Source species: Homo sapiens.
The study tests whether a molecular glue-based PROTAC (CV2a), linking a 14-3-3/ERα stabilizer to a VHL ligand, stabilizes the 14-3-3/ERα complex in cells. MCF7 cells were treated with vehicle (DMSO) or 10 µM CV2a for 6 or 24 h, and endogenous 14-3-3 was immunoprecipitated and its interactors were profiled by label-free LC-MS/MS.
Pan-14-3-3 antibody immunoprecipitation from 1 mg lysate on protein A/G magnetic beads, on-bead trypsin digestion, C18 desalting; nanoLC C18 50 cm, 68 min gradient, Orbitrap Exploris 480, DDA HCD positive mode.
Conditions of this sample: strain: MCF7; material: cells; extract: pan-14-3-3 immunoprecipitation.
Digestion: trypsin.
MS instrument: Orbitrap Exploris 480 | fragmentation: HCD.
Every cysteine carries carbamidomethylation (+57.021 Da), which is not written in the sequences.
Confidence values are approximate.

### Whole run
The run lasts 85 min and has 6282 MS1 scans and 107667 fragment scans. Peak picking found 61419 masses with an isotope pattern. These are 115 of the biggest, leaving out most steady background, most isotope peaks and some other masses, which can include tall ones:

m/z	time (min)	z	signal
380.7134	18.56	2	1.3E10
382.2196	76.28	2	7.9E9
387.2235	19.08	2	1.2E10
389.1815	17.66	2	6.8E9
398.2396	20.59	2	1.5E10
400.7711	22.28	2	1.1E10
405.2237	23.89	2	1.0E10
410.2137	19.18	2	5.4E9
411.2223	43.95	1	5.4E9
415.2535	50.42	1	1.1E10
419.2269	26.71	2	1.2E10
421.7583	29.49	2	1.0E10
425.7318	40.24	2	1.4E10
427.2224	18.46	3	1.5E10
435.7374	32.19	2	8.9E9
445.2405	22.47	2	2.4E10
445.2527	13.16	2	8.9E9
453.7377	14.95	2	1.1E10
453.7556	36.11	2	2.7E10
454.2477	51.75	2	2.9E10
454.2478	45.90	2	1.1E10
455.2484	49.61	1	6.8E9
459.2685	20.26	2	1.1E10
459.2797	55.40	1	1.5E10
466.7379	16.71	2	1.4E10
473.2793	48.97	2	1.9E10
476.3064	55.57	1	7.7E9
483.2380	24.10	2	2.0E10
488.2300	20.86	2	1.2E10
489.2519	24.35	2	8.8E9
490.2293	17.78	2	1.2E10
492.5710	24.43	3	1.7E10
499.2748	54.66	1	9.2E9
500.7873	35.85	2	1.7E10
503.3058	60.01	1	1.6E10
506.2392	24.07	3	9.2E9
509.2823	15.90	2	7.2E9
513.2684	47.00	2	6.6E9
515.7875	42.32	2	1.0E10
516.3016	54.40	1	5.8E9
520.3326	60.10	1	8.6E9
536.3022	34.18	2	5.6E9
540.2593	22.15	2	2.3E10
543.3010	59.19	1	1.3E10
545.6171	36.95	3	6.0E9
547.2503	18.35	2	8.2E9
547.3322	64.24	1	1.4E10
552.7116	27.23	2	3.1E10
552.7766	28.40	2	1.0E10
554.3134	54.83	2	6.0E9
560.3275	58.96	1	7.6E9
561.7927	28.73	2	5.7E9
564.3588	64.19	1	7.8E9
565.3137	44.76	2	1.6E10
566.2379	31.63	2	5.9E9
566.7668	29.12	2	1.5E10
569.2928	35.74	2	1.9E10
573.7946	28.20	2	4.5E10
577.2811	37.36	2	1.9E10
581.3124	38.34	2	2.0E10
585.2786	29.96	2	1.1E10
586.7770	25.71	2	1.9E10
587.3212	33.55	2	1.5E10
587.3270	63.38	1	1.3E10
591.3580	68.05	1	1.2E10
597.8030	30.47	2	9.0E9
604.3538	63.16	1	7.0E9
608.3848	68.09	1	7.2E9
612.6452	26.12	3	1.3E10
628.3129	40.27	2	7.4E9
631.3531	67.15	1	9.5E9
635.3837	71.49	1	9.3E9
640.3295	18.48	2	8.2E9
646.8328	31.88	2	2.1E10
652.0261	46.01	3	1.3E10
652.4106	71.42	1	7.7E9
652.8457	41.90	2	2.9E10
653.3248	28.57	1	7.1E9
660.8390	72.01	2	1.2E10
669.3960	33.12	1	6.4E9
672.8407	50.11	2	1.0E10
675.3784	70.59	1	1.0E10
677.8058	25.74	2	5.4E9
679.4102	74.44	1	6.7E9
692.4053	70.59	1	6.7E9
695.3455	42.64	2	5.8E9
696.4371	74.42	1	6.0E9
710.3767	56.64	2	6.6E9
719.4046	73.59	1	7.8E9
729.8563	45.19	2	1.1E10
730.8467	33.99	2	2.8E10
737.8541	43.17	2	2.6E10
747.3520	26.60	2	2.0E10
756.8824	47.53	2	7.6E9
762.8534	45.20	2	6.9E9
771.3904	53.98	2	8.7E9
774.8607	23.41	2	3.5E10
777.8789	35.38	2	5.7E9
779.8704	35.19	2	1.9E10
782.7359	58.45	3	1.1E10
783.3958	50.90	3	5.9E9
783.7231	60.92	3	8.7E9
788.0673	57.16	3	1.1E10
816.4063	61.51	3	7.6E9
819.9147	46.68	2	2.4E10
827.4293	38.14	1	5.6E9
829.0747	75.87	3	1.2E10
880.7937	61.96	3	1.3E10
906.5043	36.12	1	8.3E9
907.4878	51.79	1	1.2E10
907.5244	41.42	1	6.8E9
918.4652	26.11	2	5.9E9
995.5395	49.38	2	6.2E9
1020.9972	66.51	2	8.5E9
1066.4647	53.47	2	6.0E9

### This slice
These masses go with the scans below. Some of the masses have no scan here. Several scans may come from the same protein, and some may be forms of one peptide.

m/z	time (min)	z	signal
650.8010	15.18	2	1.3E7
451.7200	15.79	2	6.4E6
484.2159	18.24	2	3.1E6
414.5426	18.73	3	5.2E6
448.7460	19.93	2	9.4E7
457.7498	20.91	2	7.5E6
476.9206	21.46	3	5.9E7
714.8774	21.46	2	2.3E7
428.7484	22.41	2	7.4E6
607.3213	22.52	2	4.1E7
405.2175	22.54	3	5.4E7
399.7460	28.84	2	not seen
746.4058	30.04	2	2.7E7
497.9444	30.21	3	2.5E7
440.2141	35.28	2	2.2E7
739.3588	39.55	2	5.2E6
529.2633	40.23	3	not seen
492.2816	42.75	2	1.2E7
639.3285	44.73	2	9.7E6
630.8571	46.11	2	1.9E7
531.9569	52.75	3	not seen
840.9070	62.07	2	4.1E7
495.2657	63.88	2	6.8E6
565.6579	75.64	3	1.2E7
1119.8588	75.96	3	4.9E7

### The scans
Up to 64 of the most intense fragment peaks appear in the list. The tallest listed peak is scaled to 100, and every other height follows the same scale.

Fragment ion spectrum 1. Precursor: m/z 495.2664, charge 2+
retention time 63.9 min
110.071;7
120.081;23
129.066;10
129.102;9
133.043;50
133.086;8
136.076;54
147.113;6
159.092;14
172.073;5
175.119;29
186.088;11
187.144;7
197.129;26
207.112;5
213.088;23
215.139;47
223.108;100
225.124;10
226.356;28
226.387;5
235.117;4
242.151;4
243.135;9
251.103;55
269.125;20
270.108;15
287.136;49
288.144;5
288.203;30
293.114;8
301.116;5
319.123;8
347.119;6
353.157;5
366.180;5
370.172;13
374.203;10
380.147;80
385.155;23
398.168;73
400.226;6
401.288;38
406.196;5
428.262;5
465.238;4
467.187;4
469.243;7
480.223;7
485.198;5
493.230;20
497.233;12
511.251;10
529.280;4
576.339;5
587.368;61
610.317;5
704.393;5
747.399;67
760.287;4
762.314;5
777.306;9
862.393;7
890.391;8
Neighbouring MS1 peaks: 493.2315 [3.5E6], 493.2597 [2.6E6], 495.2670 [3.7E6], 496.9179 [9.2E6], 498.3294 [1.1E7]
Interpretation: ELCWLLR
Chance of being right: 0.98
Close rivals: none close
Source protein: Microtubule cross-linking factor 2 (MTCL2, O94964)
Assignments: {"y1 +R": 175.119, "y2 +L": 288.203, "y3 +L": 401.288, "y4 +W": 587.368, "y5 +C": 747.399, "y5 2+": 374.203, "b2 +EL": 243.135, "b2-H2O": 225.124, "b3-H2O": 385.155, "a2": 215.139, "immonium C(cam)": 133.043, "immonium W": 159.092}

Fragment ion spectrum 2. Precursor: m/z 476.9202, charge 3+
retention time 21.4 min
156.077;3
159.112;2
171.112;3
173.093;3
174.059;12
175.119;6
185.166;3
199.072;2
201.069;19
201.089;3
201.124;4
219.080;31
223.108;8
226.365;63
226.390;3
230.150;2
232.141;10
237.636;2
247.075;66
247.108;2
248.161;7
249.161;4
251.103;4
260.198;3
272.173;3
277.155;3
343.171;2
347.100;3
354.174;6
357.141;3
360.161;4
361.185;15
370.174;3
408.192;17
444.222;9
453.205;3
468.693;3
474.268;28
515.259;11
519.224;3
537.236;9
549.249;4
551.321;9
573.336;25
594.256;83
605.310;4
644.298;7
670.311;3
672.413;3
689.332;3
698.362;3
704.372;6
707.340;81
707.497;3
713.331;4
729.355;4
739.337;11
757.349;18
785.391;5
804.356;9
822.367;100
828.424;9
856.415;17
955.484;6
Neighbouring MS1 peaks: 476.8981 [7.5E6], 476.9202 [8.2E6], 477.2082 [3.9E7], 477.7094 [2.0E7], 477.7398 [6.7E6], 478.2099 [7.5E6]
Interpretation: AERPESSVVLEGR
Chance of being right: 0.99
Close rivals: none close
Source protein: Phosphatidate phosphatase LPIN3 (LPIN3, Q9BQK8)
Assignments: {"y1 +R": 175.119, "y2 +G": 232.141, "y3 +E": 361.185, "y4 +L": 474.268, "y4 2+": 237.636, "y5 +V": 573.336, "y6 +V": 672.413, "b2 +AE": 201.089, "b6": 670.311, "b7 +S": 757.349, "b8 +V": 856.415, "b9 +V": 955.484, "y3-H2O": 343.171, "b7-H2O": 739.337, "b7-H2O 2+": 370.174, "a2": 173.093, "a7": 729.355, "a8": 828.424}
Probably co-isolated: MDLGECTK (2+, m/z 477.21): b2 247.075, y2 248.161, b3 360.161, y3 408.192, y4 537.236, y5 594.256, y6 707.340, y7 822.367

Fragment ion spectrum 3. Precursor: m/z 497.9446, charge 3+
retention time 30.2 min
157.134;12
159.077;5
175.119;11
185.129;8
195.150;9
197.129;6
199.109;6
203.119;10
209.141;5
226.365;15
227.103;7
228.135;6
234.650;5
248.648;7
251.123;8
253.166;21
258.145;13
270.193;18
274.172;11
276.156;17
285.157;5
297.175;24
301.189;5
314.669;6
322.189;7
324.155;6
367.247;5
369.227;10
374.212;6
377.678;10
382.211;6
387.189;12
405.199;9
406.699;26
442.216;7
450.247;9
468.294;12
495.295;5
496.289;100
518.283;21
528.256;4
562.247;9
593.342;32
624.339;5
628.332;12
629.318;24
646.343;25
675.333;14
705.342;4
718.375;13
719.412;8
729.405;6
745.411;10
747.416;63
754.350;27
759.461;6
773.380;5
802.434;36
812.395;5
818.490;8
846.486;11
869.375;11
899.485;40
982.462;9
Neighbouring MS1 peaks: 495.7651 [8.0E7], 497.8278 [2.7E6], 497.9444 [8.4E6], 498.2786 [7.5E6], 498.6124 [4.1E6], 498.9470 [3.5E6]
Interpretation: LRPEPPGVQLEEK
Chance of being right: 0.99
Close rivals: none close
Source protein: Phosphatidate phosphatase LPIN3 (LPIN3, Q9BQK8)
Assignments: {"y2 +EK": 276.156, "y3 +E": 405.199, "y4 +L": 518.283, "y5 +Q": 646.343, "y6 +V": 745.411, "y7 +G": 802.434, "y8 +P": 899.485, "y8 2+": 450.247, "b2 +LR": 270.193, "b3 +P": 367.247, "b4 +E": 496.289, "b4 2+": 248.648, "b5 +P": 593.342, "b5 2+": 297.175, "b7 +PG": 747.416, "b7 2+": 374.212, "b8 +V": 846.486, "y2-H2O": 258.145, "y3-H2O": 387.189, "y5-H2O": 628.332, "y5-NH3": 629.318, "y5-H2O 2+": 314.669, "b2-NH3": 253.166, "b3-H2O 2+": 175.119, "b7-H2O": 729.405, "a4": 468.294, "a8": 818.490, "internal PE-CO": 199.109, "internal PE": 227.103, "internal VQ": 228.135, "internal GVQ": 285.157, "internal PEP": 324.155, "internal PGVQ": 382.211, "internal PGVQL": 495.295, "internal PGVQLE": 624.339}

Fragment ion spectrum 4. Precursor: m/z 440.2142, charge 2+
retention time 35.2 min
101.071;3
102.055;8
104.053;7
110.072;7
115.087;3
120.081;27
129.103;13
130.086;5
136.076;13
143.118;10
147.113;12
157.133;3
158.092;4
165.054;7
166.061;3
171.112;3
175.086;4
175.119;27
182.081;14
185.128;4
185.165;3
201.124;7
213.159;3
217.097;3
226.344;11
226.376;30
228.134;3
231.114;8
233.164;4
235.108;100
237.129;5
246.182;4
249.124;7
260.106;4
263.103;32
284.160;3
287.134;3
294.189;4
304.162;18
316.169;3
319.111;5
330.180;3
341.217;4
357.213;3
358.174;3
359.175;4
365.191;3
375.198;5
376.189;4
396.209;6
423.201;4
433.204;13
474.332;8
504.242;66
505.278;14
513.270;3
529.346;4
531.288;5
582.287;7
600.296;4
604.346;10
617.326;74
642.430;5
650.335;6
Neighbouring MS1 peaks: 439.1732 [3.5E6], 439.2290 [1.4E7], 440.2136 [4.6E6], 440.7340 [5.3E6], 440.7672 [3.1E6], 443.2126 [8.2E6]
Interpretation: DFLAEER
Chance of being right: 0.98
Close rivals: none close
Source protein: Phosphatidate phosphatase LPIN3 (LPIN3, Q9BQK8)
Assignments: {"y1 +R": 175.119, "y2 +E": 304.162, "y3 +E": 433.204, "y4 +A": 504.242, "y5 +L": 617.326, "b2 +DF": 263.103, "b3 +L": 376.189, "y1-NH3": 158.092, "y2-NH3": 287.134, "y5-NH3": 600.296, "b3-H2O": 358.174, "a2": 235.108, "internal LA-CO": 157.133, "internal LA": 185.128, "immonium E": 102.055, "immonium F": 120.081}

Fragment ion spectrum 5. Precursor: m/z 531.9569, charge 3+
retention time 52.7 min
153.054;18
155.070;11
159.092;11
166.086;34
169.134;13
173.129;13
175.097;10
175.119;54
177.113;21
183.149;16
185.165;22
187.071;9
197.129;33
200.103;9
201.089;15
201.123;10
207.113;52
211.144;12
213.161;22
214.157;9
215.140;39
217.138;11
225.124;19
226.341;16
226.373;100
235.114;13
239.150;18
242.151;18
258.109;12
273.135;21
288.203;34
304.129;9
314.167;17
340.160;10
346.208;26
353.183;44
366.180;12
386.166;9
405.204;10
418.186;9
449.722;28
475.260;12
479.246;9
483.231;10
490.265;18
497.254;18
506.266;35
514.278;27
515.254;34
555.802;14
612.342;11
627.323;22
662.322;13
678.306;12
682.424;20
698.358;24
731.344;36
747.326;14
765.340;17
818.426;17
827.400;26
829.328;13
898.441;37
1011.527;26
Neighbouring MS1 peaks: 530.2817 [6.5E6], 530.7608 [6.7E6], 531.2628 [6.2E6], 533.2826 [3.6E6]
Interpretation: ELQLVLAEAHDSLR
Chance of being right: 0.99
Close rivals: none close
Source protein: Microtubule cross-linking factor 2 (MTCL2, O94964)
Assignments: {"y1 +R": 175.119, "y2 +L": 288.203, "y4 +DS": 490.265, "y5 +H": 627.323, "y5 2+": 314.167, "y6 +A": 698.358, "y7 +E": 827.400, "y8 +A": 898.441, "y8 2+": 449.722, "y9 +L": 1011.527, "y9 2+": 506.266, "y10 2+ +V": 555.802, "y11 2+ +L": 612.342, "y7-H2O 2+": 405.204, "y9-H2O 2+": 497.254, "b2-H2O": 225.124, "b3-H2O": 353.183, "a2": 215.140}

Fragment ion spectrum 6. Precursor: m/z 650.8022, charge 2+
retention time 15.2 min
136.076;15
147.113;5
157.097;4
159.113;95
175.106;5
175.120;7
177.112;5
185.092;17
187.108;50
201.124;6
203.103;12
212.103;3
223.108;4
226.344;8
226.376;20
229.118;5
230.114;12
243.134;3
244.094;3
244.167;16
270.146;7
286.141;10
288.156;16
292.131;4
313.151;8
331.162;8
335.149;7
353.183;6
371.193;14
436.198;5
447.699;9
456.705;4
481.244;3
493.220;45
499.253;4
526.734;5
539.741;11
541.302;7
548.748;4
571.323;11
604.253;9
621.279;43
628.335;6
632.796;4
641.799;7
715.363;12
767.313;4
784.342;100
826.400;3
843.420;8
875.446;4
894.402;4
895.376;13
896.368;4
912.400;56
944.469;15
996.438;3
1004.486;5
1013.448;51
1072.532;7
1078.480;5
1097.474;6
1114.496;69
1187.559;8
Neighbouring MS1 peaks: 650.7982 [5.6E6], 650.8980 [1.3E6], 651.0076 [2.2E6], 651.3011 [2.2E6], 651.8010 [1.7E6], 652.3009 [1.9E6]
Interpretation: SVTTQYQGTCR
Chance of being right: 0.99
Close rivals: none close
Source protein: Phosphatidate phosphatase LPIN3 (LPIN3, Q9BQK8) (or a close relative)
Assignments: {"y1 +R": 175.120, "y2 +C": 335.149, "y3 +T": 436.198, "y4 +G": 493.220, "y5 +Q": 621.279, "y6 +Y": 784.342, "y7 +Q": 912.400, "y7 2+": 456.705, "y8 +T": 1013.448, "y9 +T": 1114.496, "b2 +SV": 187.108, "b3 +T": 288.156, "y5-NH3": 604.253, "y6-NH3": 767.313, "y7-NH3": 895.376, "y7-H2O 2+": 447.699, "y9-NH3": 1097.474, "y9-H2O 2+": 548.748, "b3-H2O": 270.146, "b4-H2O": 371.193, "b5-H2O": 499.253, "a2": 159.113, "p-H2O 2+": 641.799, "internal TT-CO": 175.106, "internal TT-H2O": 185.092, "internal VT": 201.124, "internal TT": 203.103, "internal TQ-H2O": 212.103, "internal TQ": 230.114, "internal QY": 292.131, "internal TTQ-H2O": 313.151, "internal TTQ": 331.162, "immonium Y": 136.076}

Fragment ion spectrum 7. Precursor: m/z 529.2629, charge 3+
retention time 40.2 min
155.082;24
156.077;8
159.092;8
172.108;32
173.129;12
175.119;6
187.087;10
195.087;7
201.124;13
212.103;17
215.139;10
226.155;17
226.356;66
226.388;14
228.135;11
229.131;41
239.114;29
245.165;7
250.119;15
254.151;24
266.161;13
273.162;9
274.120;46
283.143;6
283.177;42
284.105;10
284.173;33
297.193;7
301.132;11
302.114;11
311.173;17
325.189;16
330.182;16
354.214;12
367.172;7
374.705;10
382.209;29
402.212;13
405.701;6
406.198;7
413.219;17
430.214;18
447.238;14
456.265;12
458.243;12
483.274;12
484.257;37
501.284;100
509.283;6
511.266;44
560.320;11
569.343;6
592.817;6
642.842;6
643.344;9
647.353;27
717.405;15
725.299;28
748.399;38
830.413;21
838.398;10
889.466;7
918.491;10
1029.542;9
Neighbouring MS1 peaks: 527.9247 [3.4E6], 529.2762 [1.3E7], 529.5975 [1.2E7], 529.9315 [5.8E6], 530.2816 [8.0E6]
Interpretation: DWTHQGITSLYHK
Chance of being right: 0.99
Close rivals: none close
Source protein: Phosphatidate phosphatase LPIN3 (LPIN3, Q9BQK8)
Assignments: {"y2 +HK": 284.173, "y3 +Y": 447.238, "y4 +L": 560.320, "y5 +S": 647.353, "y6 +T": 748.399, "y6 2+": 374.705, "y8 +GI": 918.491, "y11 2+ +THQ": 642.842, "b2 +DW": 302.114, "b6": 725.299, "b7 +I": 838.398, "y2-H2O": 266.161, "y3-NH3": 430.214, "y9-NH3": 1029.542, "b2-H2O": 284.105, "a2": 274.120, "internal THQ": 367.172, "immonium W": 159.092, "y11 2+ isotope": 643.344}

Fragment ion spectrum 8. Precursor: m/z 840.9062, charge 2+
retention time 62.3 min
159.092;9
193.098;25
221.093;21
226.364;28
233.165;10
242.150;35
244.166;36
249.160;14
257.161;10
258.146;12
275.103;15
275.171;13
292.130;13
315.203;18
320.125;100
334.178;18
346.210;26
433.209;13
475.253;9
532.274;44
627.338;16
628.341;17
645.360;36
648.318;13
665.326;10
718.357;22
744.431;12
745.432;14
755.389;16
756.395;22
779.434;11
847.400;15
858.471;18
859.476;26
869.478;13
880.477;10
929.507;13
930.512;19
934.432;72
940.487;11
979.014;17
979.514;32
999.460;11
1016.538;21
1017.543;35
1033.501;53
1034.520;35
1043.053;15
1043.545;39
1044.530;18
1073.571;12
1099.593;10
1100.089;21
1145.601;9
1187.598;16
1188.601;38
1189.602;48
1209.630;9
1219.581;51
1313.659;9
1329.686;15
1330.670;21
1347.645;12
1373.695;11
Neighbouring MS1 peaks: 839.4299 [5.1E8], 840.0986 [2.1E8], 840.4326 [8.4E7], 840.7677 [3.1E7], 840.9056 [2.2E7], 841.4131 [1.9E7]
Interpretation: GYLQWVSEGGCSLPK
Chance of being right: 0.99
Close rivals: none close
Source protein: Phosphatidate phosphatase LPIN3 (LPIN3, Q9BQK8)
Assignments: {"y2 +PK": 244.166, "y7": 718.357, "y8 +E": 847.400, "y9 +S": 934.432, "y10 +V": 1033.501, "y11 +W": 1219.581, "y12 +Q": 1347.645, "b2 +GY": 221.093, "b3 +L": 334.178, "b5 +QW": 648.318, "a2": 193.098, "immonium W": 159.092}

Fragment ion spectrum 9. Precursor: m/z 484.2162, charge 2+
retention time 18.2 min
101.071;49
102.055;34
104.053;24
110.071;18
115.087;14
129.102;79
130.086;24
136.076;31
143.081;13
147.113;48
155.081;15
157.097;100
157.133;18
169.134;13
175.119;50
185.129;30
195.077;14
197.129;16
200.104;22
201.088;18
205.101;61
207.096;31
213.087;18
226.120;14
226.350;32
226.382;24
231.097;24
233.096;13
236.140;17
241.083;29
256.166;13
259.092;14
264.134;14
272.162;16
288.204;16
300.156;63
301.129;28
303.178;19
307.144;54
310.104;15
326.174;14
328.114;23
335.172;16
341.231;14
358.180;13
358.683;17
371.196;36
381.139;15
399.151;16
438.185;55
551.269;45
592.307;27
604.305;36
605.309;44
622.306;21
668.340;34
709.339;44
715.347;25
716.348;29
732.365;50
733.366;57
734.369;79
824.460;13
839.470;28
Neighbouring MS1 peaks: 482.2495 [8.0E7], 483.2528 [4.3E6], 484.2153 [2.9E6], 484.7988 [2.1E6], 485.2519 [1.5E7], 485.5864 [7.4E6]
Interpretation: EESALMCK
Chance of being right: 0.99
Close rivals: none close
Source protein: Microtubule cross-linking factor 2 (MTCL2, O94964)
Assignments: {"y1 +K": 147.113, "y2 +C": 307.144, "y3 +M": 438.185, "y4 +L": 551.269, "y5 +A": 622.306, "y6 +S": 709.339, "b2 +EE": 259.092, "y1-H2O": 129.102, "y1-NH3": 130.086, "b2-H2O": 241.083, "b3-H2O": 328.114, "b4-H2O": 399.151, "a1": 102.055, "a2": 231.097, "internal SAL": 272.162, "immonium M": 104.053}

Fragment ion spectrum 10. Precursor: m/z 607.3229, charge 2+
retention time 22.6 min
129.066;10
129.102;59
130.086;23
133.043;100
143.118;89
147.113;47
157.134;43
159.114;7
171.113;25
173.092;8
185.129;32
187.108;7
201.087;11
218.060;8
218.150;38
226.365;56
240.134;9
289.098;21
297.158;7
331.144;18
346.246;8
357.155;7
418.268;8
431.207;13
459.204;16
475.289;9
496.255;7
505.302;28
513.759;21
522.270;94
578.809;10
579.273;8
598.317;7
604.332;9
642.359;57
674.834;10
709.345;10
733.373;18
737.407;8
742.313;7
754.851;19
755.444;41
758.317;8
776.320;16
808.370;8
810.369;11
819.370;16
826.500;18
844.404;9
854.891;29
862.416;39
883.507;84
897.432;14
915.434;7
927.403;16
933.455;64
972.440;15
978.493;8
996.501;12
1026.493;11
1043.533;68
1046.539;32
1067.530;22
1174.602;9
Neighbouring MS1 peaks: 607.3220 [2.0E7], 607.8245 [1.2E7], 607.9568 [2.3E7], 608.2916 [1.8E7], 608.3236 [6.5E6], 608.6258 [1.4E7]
Interpretation: GLCGAIHSSIAK
Chance of being right: 0.99
Close rivals: none close
Source protein: ATP synthase F(1) complex subunit gamma, mitochondrial (ATP5F1C, P36542)
Assignments: {"y1 +K": 147.113, "y2 +A": 218.150, "y4 +SI": 418.268, "y5 +S": 505.302, "y6 +H": 642.359, "y7 +I": 755.444, "y9 +GA": 883.507, "y10 +C": 1043.533, "y10 2+": 522.270, "y11 2+ +L": 578.809, "b2 +GL": 171.113, "b3 +C": 331.144, "b5 +GA": 459.204, "b7 +IH": 709.345, "b10 +SSI": 996.501, "b11 +A": 1067.530, "y1-H2O": 129.102, "y1-NH3": 130.086, "y10-NH3 2+": 513.759, "b10-H2O": 978.493, "a2": 143.118, "a5": 431.207, "p-H2O 2+": 598.317, "internal GA": 129.066, "internal CG": 218.060, "internal CGA": 289.098, "immonium C(cam)": 133.043}
Probably co-isolated: IAECSSQLAEEEEKAK (3+, m/z 607.96): b2 185.129, y3 346.246, y4 475.289, y5 604.332, y6 733.373, y7 862.416, y8 933.455, y9 1046.539, y10 1174.602

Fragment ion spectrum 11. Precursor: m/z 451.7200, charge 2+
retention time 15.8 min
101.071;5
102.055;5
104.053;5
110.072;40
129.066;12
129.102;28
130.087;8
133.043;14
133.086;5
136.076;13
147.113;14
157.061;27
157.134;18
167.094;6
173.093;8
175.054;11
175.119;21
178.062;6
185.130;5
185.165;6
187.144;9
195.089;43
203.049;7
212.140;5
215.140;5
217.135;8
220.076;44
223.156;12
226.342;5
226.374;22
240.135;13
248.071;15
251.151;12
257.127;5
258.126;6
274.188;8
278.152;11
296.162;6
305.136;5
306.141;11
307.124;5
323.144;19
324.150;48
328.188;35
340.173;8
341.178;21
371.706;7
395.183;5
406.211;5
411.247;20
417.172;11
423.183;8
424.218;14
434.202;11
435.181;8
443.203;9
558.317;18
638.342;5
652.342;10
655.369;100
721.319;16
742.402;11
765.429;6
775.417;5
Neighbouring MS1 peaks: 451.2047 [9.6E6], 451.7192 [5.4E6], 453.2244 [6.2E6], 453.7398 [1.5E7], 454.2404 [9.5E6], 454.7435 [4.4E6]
Interpretation: CSPFHVR
Chance of being right: 0.99
Close rivals: none close
Source protein: Phosphatidate phosphatase LPIN3 (LPIN3, Q9BQK8) (or a close relative)
Assignments: {"y1 +R": 175.119, "y2 +V": 274.188, "y3 +H": 411.247, "y4 +F": 558.317, "y5 +P": 655.369, "y5 2+": 328.188, "y6 +S": 742.402, "y6 2+": 371.706, "b2 +CS": 248.071, "y5-NH3": 638.342, "a1": 133.043, "a2": 220.076, "p-NH3 2+": 443.203, "immonium H": 110.072}

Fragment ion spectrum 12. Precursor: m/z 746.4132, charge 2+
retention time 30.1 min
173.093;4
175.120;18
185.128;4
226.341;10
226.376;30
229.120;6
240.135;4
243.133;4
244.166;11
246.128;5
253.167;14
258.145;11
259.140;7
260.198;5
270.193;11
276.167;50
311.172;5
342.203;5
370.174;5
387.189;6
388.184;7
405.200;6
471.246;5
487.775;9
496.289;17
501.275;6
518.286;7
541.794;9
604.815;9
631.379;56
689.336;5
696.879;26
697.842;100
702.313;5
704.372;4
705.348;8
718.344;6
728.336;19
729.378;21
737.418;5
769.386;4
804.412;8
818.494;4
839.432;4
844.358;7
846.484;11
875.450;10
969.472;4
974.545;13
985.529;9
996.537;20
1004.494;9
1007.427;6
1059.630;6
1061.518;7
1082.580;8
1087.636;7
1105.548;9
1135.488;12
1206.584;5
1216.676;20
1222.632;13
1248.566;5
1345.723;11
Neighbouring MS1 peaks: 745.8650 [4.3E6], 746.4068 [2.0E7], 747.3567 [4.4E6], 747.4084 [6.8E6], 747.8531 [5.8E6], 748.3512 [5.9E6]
Same neutral mass as scan 3, in a different charge state and at about the same time. Recurring here: that scan's b2, b4, b8, y3 and y4.
Interpretation: LRPEPPGVQLEEK
Chance of being right: 0.99
Close rivals: none close
Source protein: Phosphatidate phosphatase LPIN3 (LPIN3, Q9BQK8)
Assignments: {"y3 +EEK": 405.200, "y4 +L": 518.286, "y9": 996.537, "y11 +PE": 1222.632, "b2 +LR": 270.193, "b4 +PE": 496.289, "b8": 846.484, "b9 +Q": 974.545, "b9 2+": 487.775, "b10 +L": 1087.636, "b11 +E": 1216.676, "b12 +E": 1345.723, "y2-H2O": 258.145, "y3-H2O": 387.189, "b2-NH3": 253.167, "a8": 818.494, "a10": 1059.630, "p-H2O 2+": 737.418}
Probably co-isolated: GETTTEAVDAATAEK (2+, m/z 747.35): y7 705.348, y8 804.412, y9 875.450, y10 1004.494, y12 1206.584

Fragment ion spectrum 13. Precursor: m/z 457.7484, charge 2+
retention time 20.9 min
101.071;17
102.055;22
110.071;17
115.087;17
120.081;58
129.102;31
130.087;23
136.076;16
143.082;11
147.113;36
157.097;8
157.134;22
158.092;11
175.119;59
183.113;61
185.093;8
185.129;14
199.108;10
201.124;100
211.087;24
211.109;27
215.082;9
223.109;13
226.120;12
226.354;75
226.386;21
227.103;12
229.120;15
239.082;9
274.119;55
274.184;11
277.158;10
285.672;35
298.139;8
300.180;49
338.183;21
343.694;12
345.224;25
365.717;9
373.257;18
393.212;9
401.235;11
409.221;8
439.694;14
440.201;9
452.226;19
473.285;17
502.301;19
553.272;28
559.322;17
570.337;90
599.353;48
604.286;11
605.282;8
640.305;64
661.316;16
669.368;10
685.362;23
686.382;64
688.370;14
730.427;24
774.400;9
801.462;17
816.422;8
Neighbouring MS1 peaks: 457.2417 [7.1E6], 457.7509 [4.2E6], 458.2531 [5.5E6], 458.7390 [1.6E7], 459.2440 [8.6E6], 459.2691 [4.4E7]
Interpretation: EVSPEVVR
Chance of being right: 0.90
Close rivals: none close
Source protein: Zinc finger CCCH domain-containing protein 13 (ZC3H13, Q5T200)
Assignments: {"y1 +R": 175.119, "y2 +V": 274.184, "y3 +V": 373.257, "y4 +E": 502.301, "y5 +P": 599.353, "y5 2+": 300.180, "y6 +S": 686.382, "y6 2+": 343.694, "b2 +EV": 229.120, "y1-NH3": 158.092, "y6-NH3": 669.368, "b2-H2O": 211.109, "b3-H2O": 298.139, "a1": 102.055, "a2": 201.124}

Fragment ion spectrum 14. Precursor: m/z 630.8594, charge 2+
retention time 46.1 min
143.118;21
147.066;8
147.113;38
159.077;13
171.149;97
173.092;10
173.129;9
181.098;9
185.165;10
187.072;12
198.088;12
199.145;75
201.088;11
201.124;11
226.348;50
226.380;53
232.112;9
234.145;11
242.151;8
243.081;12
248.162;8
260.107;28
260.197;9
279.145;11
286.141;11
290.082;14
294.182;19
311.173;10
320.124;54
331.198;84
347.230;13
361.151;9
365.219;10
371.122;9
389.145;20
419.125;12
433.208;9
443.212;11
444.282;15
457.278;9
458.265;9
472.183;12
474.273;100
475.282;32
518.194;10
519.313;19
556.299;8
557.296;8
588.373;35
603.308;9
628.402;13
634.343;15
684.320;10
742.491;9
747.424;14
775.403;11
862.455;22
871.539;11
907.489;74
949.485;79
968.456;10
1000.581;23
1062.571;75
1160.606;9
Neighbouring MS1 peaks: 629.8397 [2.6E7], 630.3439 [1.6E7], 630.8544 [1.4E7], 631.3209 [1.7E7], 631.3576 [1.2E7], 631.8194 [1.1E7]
Interpretation: VVISDIDGTITK
Chance of being right: 0.99
Close rivals: none close
Source protein: Phosphatidate phosphatase LPIN3 (LPIN3, Q9BQK8)
Assignments: {"y1 +K": 147.113, "y2 +T": 248.162, "y5 +GTI": 519.313, "y6 +D": 634.343, "y7 +I": 747.424, "y8 +D": 862.455, "y9 +S": 949.485, "y10 +I": 1062.571, "b2 +VV": 199.145, "y4-H2O": 444.282, "a2": 171.149, "internal IDG": 286.141}

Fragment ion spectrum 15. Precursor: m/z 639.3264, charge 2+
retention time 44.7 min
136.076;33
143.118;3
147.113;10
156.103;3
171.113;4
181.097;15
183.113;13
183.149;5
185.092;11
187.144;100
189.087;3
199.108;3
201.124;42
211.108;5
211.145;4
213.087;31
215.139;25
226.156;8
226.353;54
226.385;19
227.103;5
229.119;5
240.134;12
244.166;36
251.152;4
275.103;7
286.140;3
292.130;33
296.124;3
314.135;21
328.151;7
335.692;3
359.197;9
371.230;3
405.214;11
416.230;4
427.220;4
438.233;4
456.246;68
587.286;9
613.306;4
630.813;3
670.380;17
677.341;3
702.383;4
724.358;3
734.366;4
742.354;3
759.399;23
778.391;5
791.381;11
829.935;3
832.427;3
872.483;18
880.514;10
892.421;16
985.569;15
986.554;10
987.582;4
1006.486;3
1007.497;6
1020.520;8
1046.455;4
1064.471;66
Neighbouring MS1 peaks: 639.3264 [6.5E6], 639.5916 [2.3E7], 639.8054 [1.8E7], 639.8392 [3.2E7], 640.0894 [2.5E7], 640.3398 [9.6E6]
Interpretation: EKLEAYQHLF
Chance of being right: 0.40
Close rivals: none close
Source protein: Ras GTPase-activating-like protein IQGAP1 (IQGAP1, P46940), if the peptide is right
Assignments: {"y3 +HLF": 416.230, "y6 +AYQ": 778.391, "y8 +LE": 1020.520, "b3 +EKL": 371.230, "b2-H2O": 240.134, "p-NH3 2+": 630.813, "immonium Y": 136.076}

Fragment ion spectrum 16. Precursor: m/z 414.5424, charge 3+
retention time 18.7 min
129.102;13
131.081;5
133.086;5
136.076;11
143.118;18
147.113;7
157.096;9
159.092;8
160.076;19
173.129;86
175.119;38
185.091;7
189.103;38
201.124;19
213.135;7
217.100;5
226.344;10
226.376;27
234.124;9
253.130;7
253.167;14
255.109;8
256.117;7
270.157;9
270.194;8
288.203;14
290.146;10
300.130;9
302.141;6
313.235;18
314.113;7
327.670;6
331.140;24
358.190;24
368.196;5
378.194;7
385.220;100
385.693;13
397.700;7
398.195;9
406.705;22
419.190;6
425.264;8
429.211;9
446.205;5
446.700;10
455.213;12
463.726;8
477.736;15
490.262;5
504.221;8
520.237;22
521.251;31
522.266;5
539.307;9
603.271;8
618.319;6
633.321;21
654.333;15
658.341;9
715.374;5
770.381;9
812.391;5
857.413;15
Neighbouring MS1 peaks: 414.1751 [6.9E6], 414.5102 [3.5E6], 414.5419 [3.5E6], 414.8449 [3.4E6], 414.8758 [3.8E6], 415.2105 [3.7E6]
Interpretation: SLSPSHLTEDR
Chance of being right: 0.99
Close rivals: none close
Source protein: Zinc finger CCCH domain-containing protein 13 (ZC3H13, Q5T200)
Assignments: {"y1 +R": 175.119, "y2 +D": 290.146, "y3 +E": 419.190, "y4 +T": 520.237, "y5 +L": 633.321, "y6 +H": 770.381, "y6 2+": 385.693, "y7 +S": 857.413, "y7 2+": 429.211, "y8 2+ +P": 477.736, "y9 2+ +S": 521.251, "b2 +SL": 201.124, "a2": 173.129}

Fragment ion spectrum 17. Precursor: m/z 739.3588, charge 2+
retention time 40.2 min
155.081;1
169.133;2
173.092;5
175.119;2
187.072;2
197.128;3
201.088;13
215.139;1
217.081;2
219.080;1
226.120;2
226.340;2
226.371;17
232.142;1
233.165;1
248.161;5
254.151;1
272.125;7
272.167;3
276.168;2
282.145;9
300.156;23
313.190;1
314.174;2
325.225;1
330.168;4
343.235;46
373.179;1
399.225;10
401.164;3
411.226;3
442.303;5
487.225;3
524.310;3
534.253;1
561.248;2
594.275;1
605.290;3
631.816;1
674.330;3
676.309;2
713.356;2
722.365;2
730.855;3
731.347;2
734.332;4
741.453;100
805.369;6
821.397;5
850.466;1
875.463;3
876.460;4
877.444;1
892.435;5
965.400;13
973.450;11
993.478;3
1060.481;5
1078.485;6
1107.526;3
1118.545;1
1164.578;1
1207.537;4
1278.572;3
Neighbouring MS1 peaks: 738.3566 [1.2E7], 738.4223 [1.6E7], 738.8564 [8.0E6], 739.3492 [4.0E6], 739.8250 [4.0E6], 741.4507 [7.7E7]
Interpretation: NESRNESRSEIR picked at isotope +1
Chance of being right: 0.50
Close rivals: none close
Source protein: Zinc finger CCCH domain-containing protein 13 (ZC3H13, Q5T200), if the peptide is right
Assignments: {"y1 +R": 175.119, "y7": 876.460, "b4": 487.225, "b8": 973.450, "b9 +S": 1060.481}

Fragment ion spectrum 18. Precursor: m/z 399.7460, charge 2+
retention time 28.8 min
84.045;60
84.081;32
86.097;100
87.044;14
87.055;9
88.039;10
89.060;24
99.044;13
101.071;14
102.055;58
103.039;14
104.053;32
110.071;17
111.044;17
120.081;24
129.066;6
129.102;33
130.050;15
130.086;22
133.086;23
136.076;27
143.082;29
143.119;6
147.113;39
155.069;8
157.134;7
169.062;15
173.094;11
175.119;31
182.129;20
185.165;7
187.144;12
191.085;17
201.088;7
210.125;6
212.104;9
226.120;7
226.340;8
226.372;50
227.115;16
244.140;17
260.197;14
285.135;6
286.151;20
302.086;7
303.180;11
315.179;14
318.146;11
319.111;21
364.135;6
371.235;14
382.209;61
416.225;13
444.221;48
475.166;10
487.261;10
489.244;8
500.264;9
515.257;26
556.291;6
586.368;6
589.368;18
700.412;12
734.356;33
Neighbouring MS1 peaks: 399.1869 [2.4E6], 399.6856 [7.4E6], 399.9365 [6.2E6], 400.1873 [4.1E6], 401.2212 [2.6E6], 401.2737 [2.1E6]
Interpretation: unknown

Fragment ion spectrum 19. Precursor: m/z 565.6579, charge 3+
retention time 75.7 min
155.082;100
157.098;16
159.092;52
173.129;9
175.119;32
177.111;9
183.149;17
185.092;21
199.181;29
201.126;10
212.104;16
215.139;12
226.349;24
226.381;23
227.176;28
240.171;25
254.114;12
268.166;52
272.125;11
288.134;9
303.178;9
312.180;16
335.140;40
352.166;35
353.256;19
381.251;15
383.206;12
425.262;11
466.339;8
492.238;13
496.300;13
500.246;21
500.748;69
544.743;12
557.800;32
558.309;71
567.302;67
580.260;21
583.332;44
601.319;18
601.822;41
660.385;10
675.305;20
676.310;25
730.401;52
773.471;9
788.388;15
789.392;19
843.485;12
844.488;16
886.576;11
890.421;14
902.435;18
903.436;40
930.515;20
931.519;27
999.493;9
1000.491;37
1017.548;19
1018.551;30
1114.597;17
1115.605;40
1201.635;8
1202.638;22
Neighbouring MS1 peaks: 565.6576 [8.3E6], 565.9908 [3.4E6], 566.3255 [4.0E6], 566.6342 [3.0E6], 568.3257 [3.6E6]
Interpretation: GPILLSPSSLFSALHR
Chance of being right: 0.50
Close rivals: GPLLLSPSSLFSALHR [0.50]
The I/L forms fit the peaks equally well.
Source protein: Phosphatidate phosphatase LPIN3 (LPIN3, Q9BQK8) (or a close relative)
Assignments for the leading candidate: {"y1 +R": 175.119, "y2 +H": 312.180, "y3 +L": 425.262, "y4 +A": 496.300, "y5 +S": 583.332, "y6 +F": 730.401, "y7 +L": 843.485, "y8 +S": 930.515, "y9 +S": 1017.548, "y10 +P": 1114.597, "y10 2+": 557.800, "y11 +S": 1201.635, "y11 2+": 601.319, "b2 +GP": 155.082, "b3 +I": 268.166, "b4 +L": 381.251, "a3": 240.171, "a4": 353.256, "internal SPS-H2O": 254.114, "internal SPS": 272.125}

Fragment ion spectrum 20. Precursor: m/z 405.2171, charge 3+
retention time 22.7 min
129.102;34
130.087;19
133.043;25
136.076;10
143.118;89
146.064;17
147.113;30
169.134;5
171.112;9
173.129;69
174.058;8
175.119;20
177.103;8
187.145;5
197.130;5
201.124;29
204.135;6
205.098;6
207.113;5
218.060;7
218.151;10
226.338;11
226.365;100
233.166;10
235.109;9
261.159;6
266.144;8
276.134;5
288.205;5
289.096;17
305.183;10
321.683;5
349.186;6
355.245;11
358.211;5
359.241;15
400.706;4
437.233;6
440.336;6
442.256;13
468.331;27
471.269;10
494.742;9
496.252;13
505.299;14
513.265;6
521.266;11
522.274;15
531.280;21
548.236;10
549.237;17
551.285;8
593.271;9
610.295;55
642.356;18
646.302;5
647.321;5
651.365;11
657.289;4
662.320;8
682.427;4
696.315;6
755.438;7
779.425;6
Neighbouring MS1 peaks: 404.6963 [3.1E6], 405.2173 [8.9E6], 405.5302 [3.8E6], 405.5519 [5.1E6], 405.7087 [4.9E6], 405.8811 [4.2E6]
Same neutral mass as scan 10, in a different charge state and at about the same time. The peaks in common include that scan's b2, y1, y2, y5, y6, y7 and y10 2+.
Interpretation: GLCGAIHSSIAK
Chance of being right: 0.99
Close rivals: none close
Source protein: ATP synthase F(1) complex subunit gamma, mitochondrial (ATP5F1C, P36542)
Assignments: {"y1 +K": 147.113, "y2 +A": 218.151, "y5 +SSI": 505.299, "y6 +H": 642.356, "y6 2+": 321.683, "y7 +I": 755.438, "y9 2+ +GA": 442.256, "y10 2+ +C": 522.274, "b2 +GL": 171.112, "y1-H2O": 129.102, "y1-NH3": 130.087, "y2-NH3": 201.124, "y10-H2O 2+": 513.265, "a2": 143.118, "internal CGA": 289.096, "immonium C(cam)": 133.043}
Probably co-isolated: RVVIVDPETGK (3+, m/z 404.90): y2 204.135, y3 305.183, b3 355.245, b4 468.331, y5 531.280, y6 646.302, b6 682.427

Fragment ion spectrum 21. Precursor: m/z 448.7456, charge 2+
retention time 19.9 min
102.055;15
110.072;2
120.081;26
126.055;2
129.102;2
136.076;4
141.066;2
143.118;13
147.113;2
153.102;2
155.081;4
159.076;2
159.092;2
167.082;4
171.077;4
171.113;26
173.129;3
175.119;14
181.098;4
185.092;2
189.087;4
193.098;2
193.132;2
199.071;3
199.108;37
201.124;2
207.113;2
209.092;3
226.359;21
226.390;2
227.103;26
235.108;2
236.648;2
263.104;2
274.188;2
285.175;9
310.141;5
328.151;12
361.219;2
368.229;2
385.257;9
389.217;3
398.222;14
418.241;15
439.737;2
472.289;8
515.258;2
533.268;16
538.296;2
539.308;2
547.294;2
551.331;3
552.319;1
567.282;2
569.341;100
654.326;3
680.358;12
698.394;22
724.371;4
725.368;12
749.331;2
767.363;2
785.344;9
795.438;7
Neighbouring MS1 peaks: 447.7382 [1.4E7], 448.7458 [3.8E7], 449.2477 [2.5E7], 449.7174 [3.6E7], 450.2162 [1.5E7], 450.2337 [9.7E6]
Interpretation: TPEPSPLR
Chance of being right: 0.99
Close rivals: none close
Source protein: Phosphatidate phosphatase LPIN3 (LPIN3, Q9BQK8)
Assignments: {"y1 +R": 175.119, "y3 +PL": 385.257, "y4 +S": 472.289, "y4 2+": 236.648, "y5 +P": 569.341, "y5 2+": 285.175, "y7 +PE": 795.438, "y7 2+": 398.222, "b2 +TP": 199.108, "b3 +E": 328.151, "y3-NH3": 368.229, "y5-H2O": 551.331, "y5-NH3": 552.319, "y7-H2O 2+": 389.217, "b2-H2O": 181.098, "b3-H2O": 310.141, "a2": 171.113, "p-H2O 2+": 439.737, "internal PS-H2O": 167.082, "internal PS": 185.092, "internal PE-H2O": 209.092, "internal PE": 227.103, "immonium E": 102.055}

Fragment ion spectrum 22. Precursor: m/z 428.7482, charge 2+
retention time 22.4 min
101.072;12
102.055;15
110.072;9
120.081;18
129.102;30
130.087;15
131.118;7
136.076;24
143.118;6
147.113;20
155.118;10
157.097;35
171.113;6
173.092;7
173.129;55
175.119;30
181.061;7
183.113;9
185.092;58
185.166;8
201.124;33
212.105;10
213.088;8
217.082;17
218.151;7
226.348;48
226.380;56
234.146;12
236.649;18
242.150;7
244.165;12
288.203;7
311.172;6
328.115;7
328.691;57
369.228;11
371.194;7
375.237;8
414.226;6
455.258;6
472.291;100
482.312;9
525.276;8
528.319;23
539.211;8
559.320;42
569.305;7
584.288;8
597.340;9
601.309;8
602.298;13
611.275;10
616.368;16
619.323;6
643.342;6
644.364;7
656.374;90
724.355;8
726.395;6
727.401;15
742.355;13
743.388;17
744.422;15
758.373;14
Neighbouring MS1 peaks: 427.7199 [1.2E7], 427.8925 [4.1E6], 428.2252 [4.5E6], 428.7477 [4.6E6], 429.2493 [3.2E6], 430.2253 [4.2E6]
Interpretation: LSPSPSLR
Chance of being right: 0.98
Close rivals: none close
Source protein: Zinc finger CCCH domain-containing protein 13 (ZC3H13, Q5T200)
Assignments: {"y1 +R": 175.119, "y2 +L": 288.203, "y3 +S": 375.237, "y4 +P": 472.291, "y4 2+": 236.649, "y5 +S": 559.320, "y6 +P": 656.374, "y6 2+": 328.691, "b2 +LS": 201.124, "y4-NH3": 455.258, "b2-H2O": 183.113, "a2": 173.129}

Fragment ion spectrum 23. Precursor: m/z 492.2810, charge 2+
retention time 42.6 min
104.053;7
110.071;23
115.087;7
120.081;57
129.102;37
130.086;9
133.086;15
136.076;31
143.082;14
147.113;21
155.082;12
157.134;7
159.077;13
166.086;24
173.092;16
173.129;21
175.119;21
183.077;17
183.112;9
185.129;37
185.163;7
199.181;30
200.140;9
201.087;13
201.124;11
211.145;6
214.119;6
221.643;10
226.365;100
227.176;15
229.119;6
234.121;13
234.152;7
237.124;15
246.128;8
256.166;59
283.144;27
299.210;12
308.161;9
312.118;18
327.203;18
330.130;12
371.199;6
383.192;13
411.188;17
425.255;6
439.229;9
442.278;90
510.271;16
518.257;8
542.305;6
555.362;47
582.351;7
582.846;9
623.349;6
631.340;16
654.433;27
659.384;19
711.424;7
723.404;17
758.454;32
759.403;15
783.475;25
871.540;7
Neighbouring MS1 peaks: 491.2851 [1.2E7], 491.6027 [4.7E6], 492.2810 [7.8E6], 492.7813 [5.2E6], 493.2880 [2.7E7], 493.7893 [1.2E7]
Interpretation: EAEVLPGLR
Chance of being right: 0.99
Close rivals: none close
Source protein: Microtubule cross-linking factor 2 (MTCL2, O94964)
Assignments: {"y1 +R": 175.119, "y4 +PGL": 442.278, "y4 2+": 221.643, "y5 +L": 555.362, "y6 +V": 654.433, "y7 +E": 783.475, "b2 +EA": 201.087, "b3 +E": 330.130, "y4-NH3": 425.255, "b2-H2O": 183.077, "b3-H2O": 312.118, "b4-H2O": 411.188, "a2": 173.092}

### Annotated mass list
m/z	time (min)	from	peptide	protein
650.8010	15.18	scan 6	SVTTQYQGTCR	LPIN3 (or a close relative)
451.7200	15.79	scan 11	CSPFHVR	LPIN3 (or a close relative)
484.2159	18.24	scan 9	EESALMCK	MTCL2
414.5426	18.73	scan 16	SLSPSHLTEDR	ZC3H13
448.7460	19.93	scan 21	TPEPSPLR	LPIN3
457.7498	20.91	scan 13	EVSPEVVR	ZC3H13
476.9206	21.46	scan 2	AERPESSVVLEGR	LPIN3
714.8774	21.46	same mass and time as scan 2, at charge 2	AERPESSVVLEGR	LPIN3
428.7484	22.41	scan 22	LSPSPSLR	ZC3H13
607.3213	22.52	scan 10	GLCGAIHSSIAK	ATP5F1C
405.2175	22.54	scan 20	GLCGAIHSSIAK	ATP5F1C
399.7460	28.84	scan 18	unknown	-
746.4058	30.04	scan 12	LRPEPPGVQLEEK	LPIN3
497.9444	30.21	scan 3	LRPEPPGVQLEEK	LPIN3
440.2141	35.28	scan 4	DFLAEER	LPIN3
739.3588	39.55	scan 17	NESRNESRSEIR picked at isotope +1 (uncertain)	ZC3H13, if the peptide is right
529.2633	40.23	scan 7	DWTHQGITSLYHK	LPIN3
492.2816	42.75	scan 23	EAEVLPGLR	MTCL2
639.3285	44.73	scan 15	EKLEAYQHLF (only a guess)	IQGAP1, if the peptide is right
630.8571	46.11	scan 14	VVISDIDGTITK	LPIN3
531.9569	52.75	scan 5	ELQLVLAEAHDSLR	MTCL2
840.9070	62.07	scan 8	GYLQWVSEGGCSLPK	LPIN3
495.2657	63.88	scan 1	ELCWLLR	MTCL2
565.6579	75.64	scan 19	GPILLSPSSLFSALHR (I or L uncertain)	LPIN3 (or a close relative)
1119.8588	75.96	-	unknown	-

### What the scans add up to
- Scans 1, 5, 9 and 23: 4 peptides of Microtubule cross-linking factor 2 (MTCL2, O94964). These scans cover residues 393-400, 649-657, 822-835 and 990-996 of its 1661 residues.
- Scans 2, 3, 4, 6, 7, 8, 11, 12, 14, 19 and 21: 10 peptides of Phosphatidate phosphatase LPIN3 (LPIN3, Q9BQK8). These scans cover residues 45-51, 180-192, 232-239, 257-269, 535-541, 616-626, 640-651, 665-677 and 701-731 of its 851 residues. 3 of the peptides could also come from a close relative.
- Scans 13, 16 and 22: 3 peptides of Zinc finger CCCH domain-containing protein 13 (ZC3H13, Q5T200). These scans cover residues 196-203, 206-213 and 875-885 of its 1668 residues. Scan 17 may belong here too.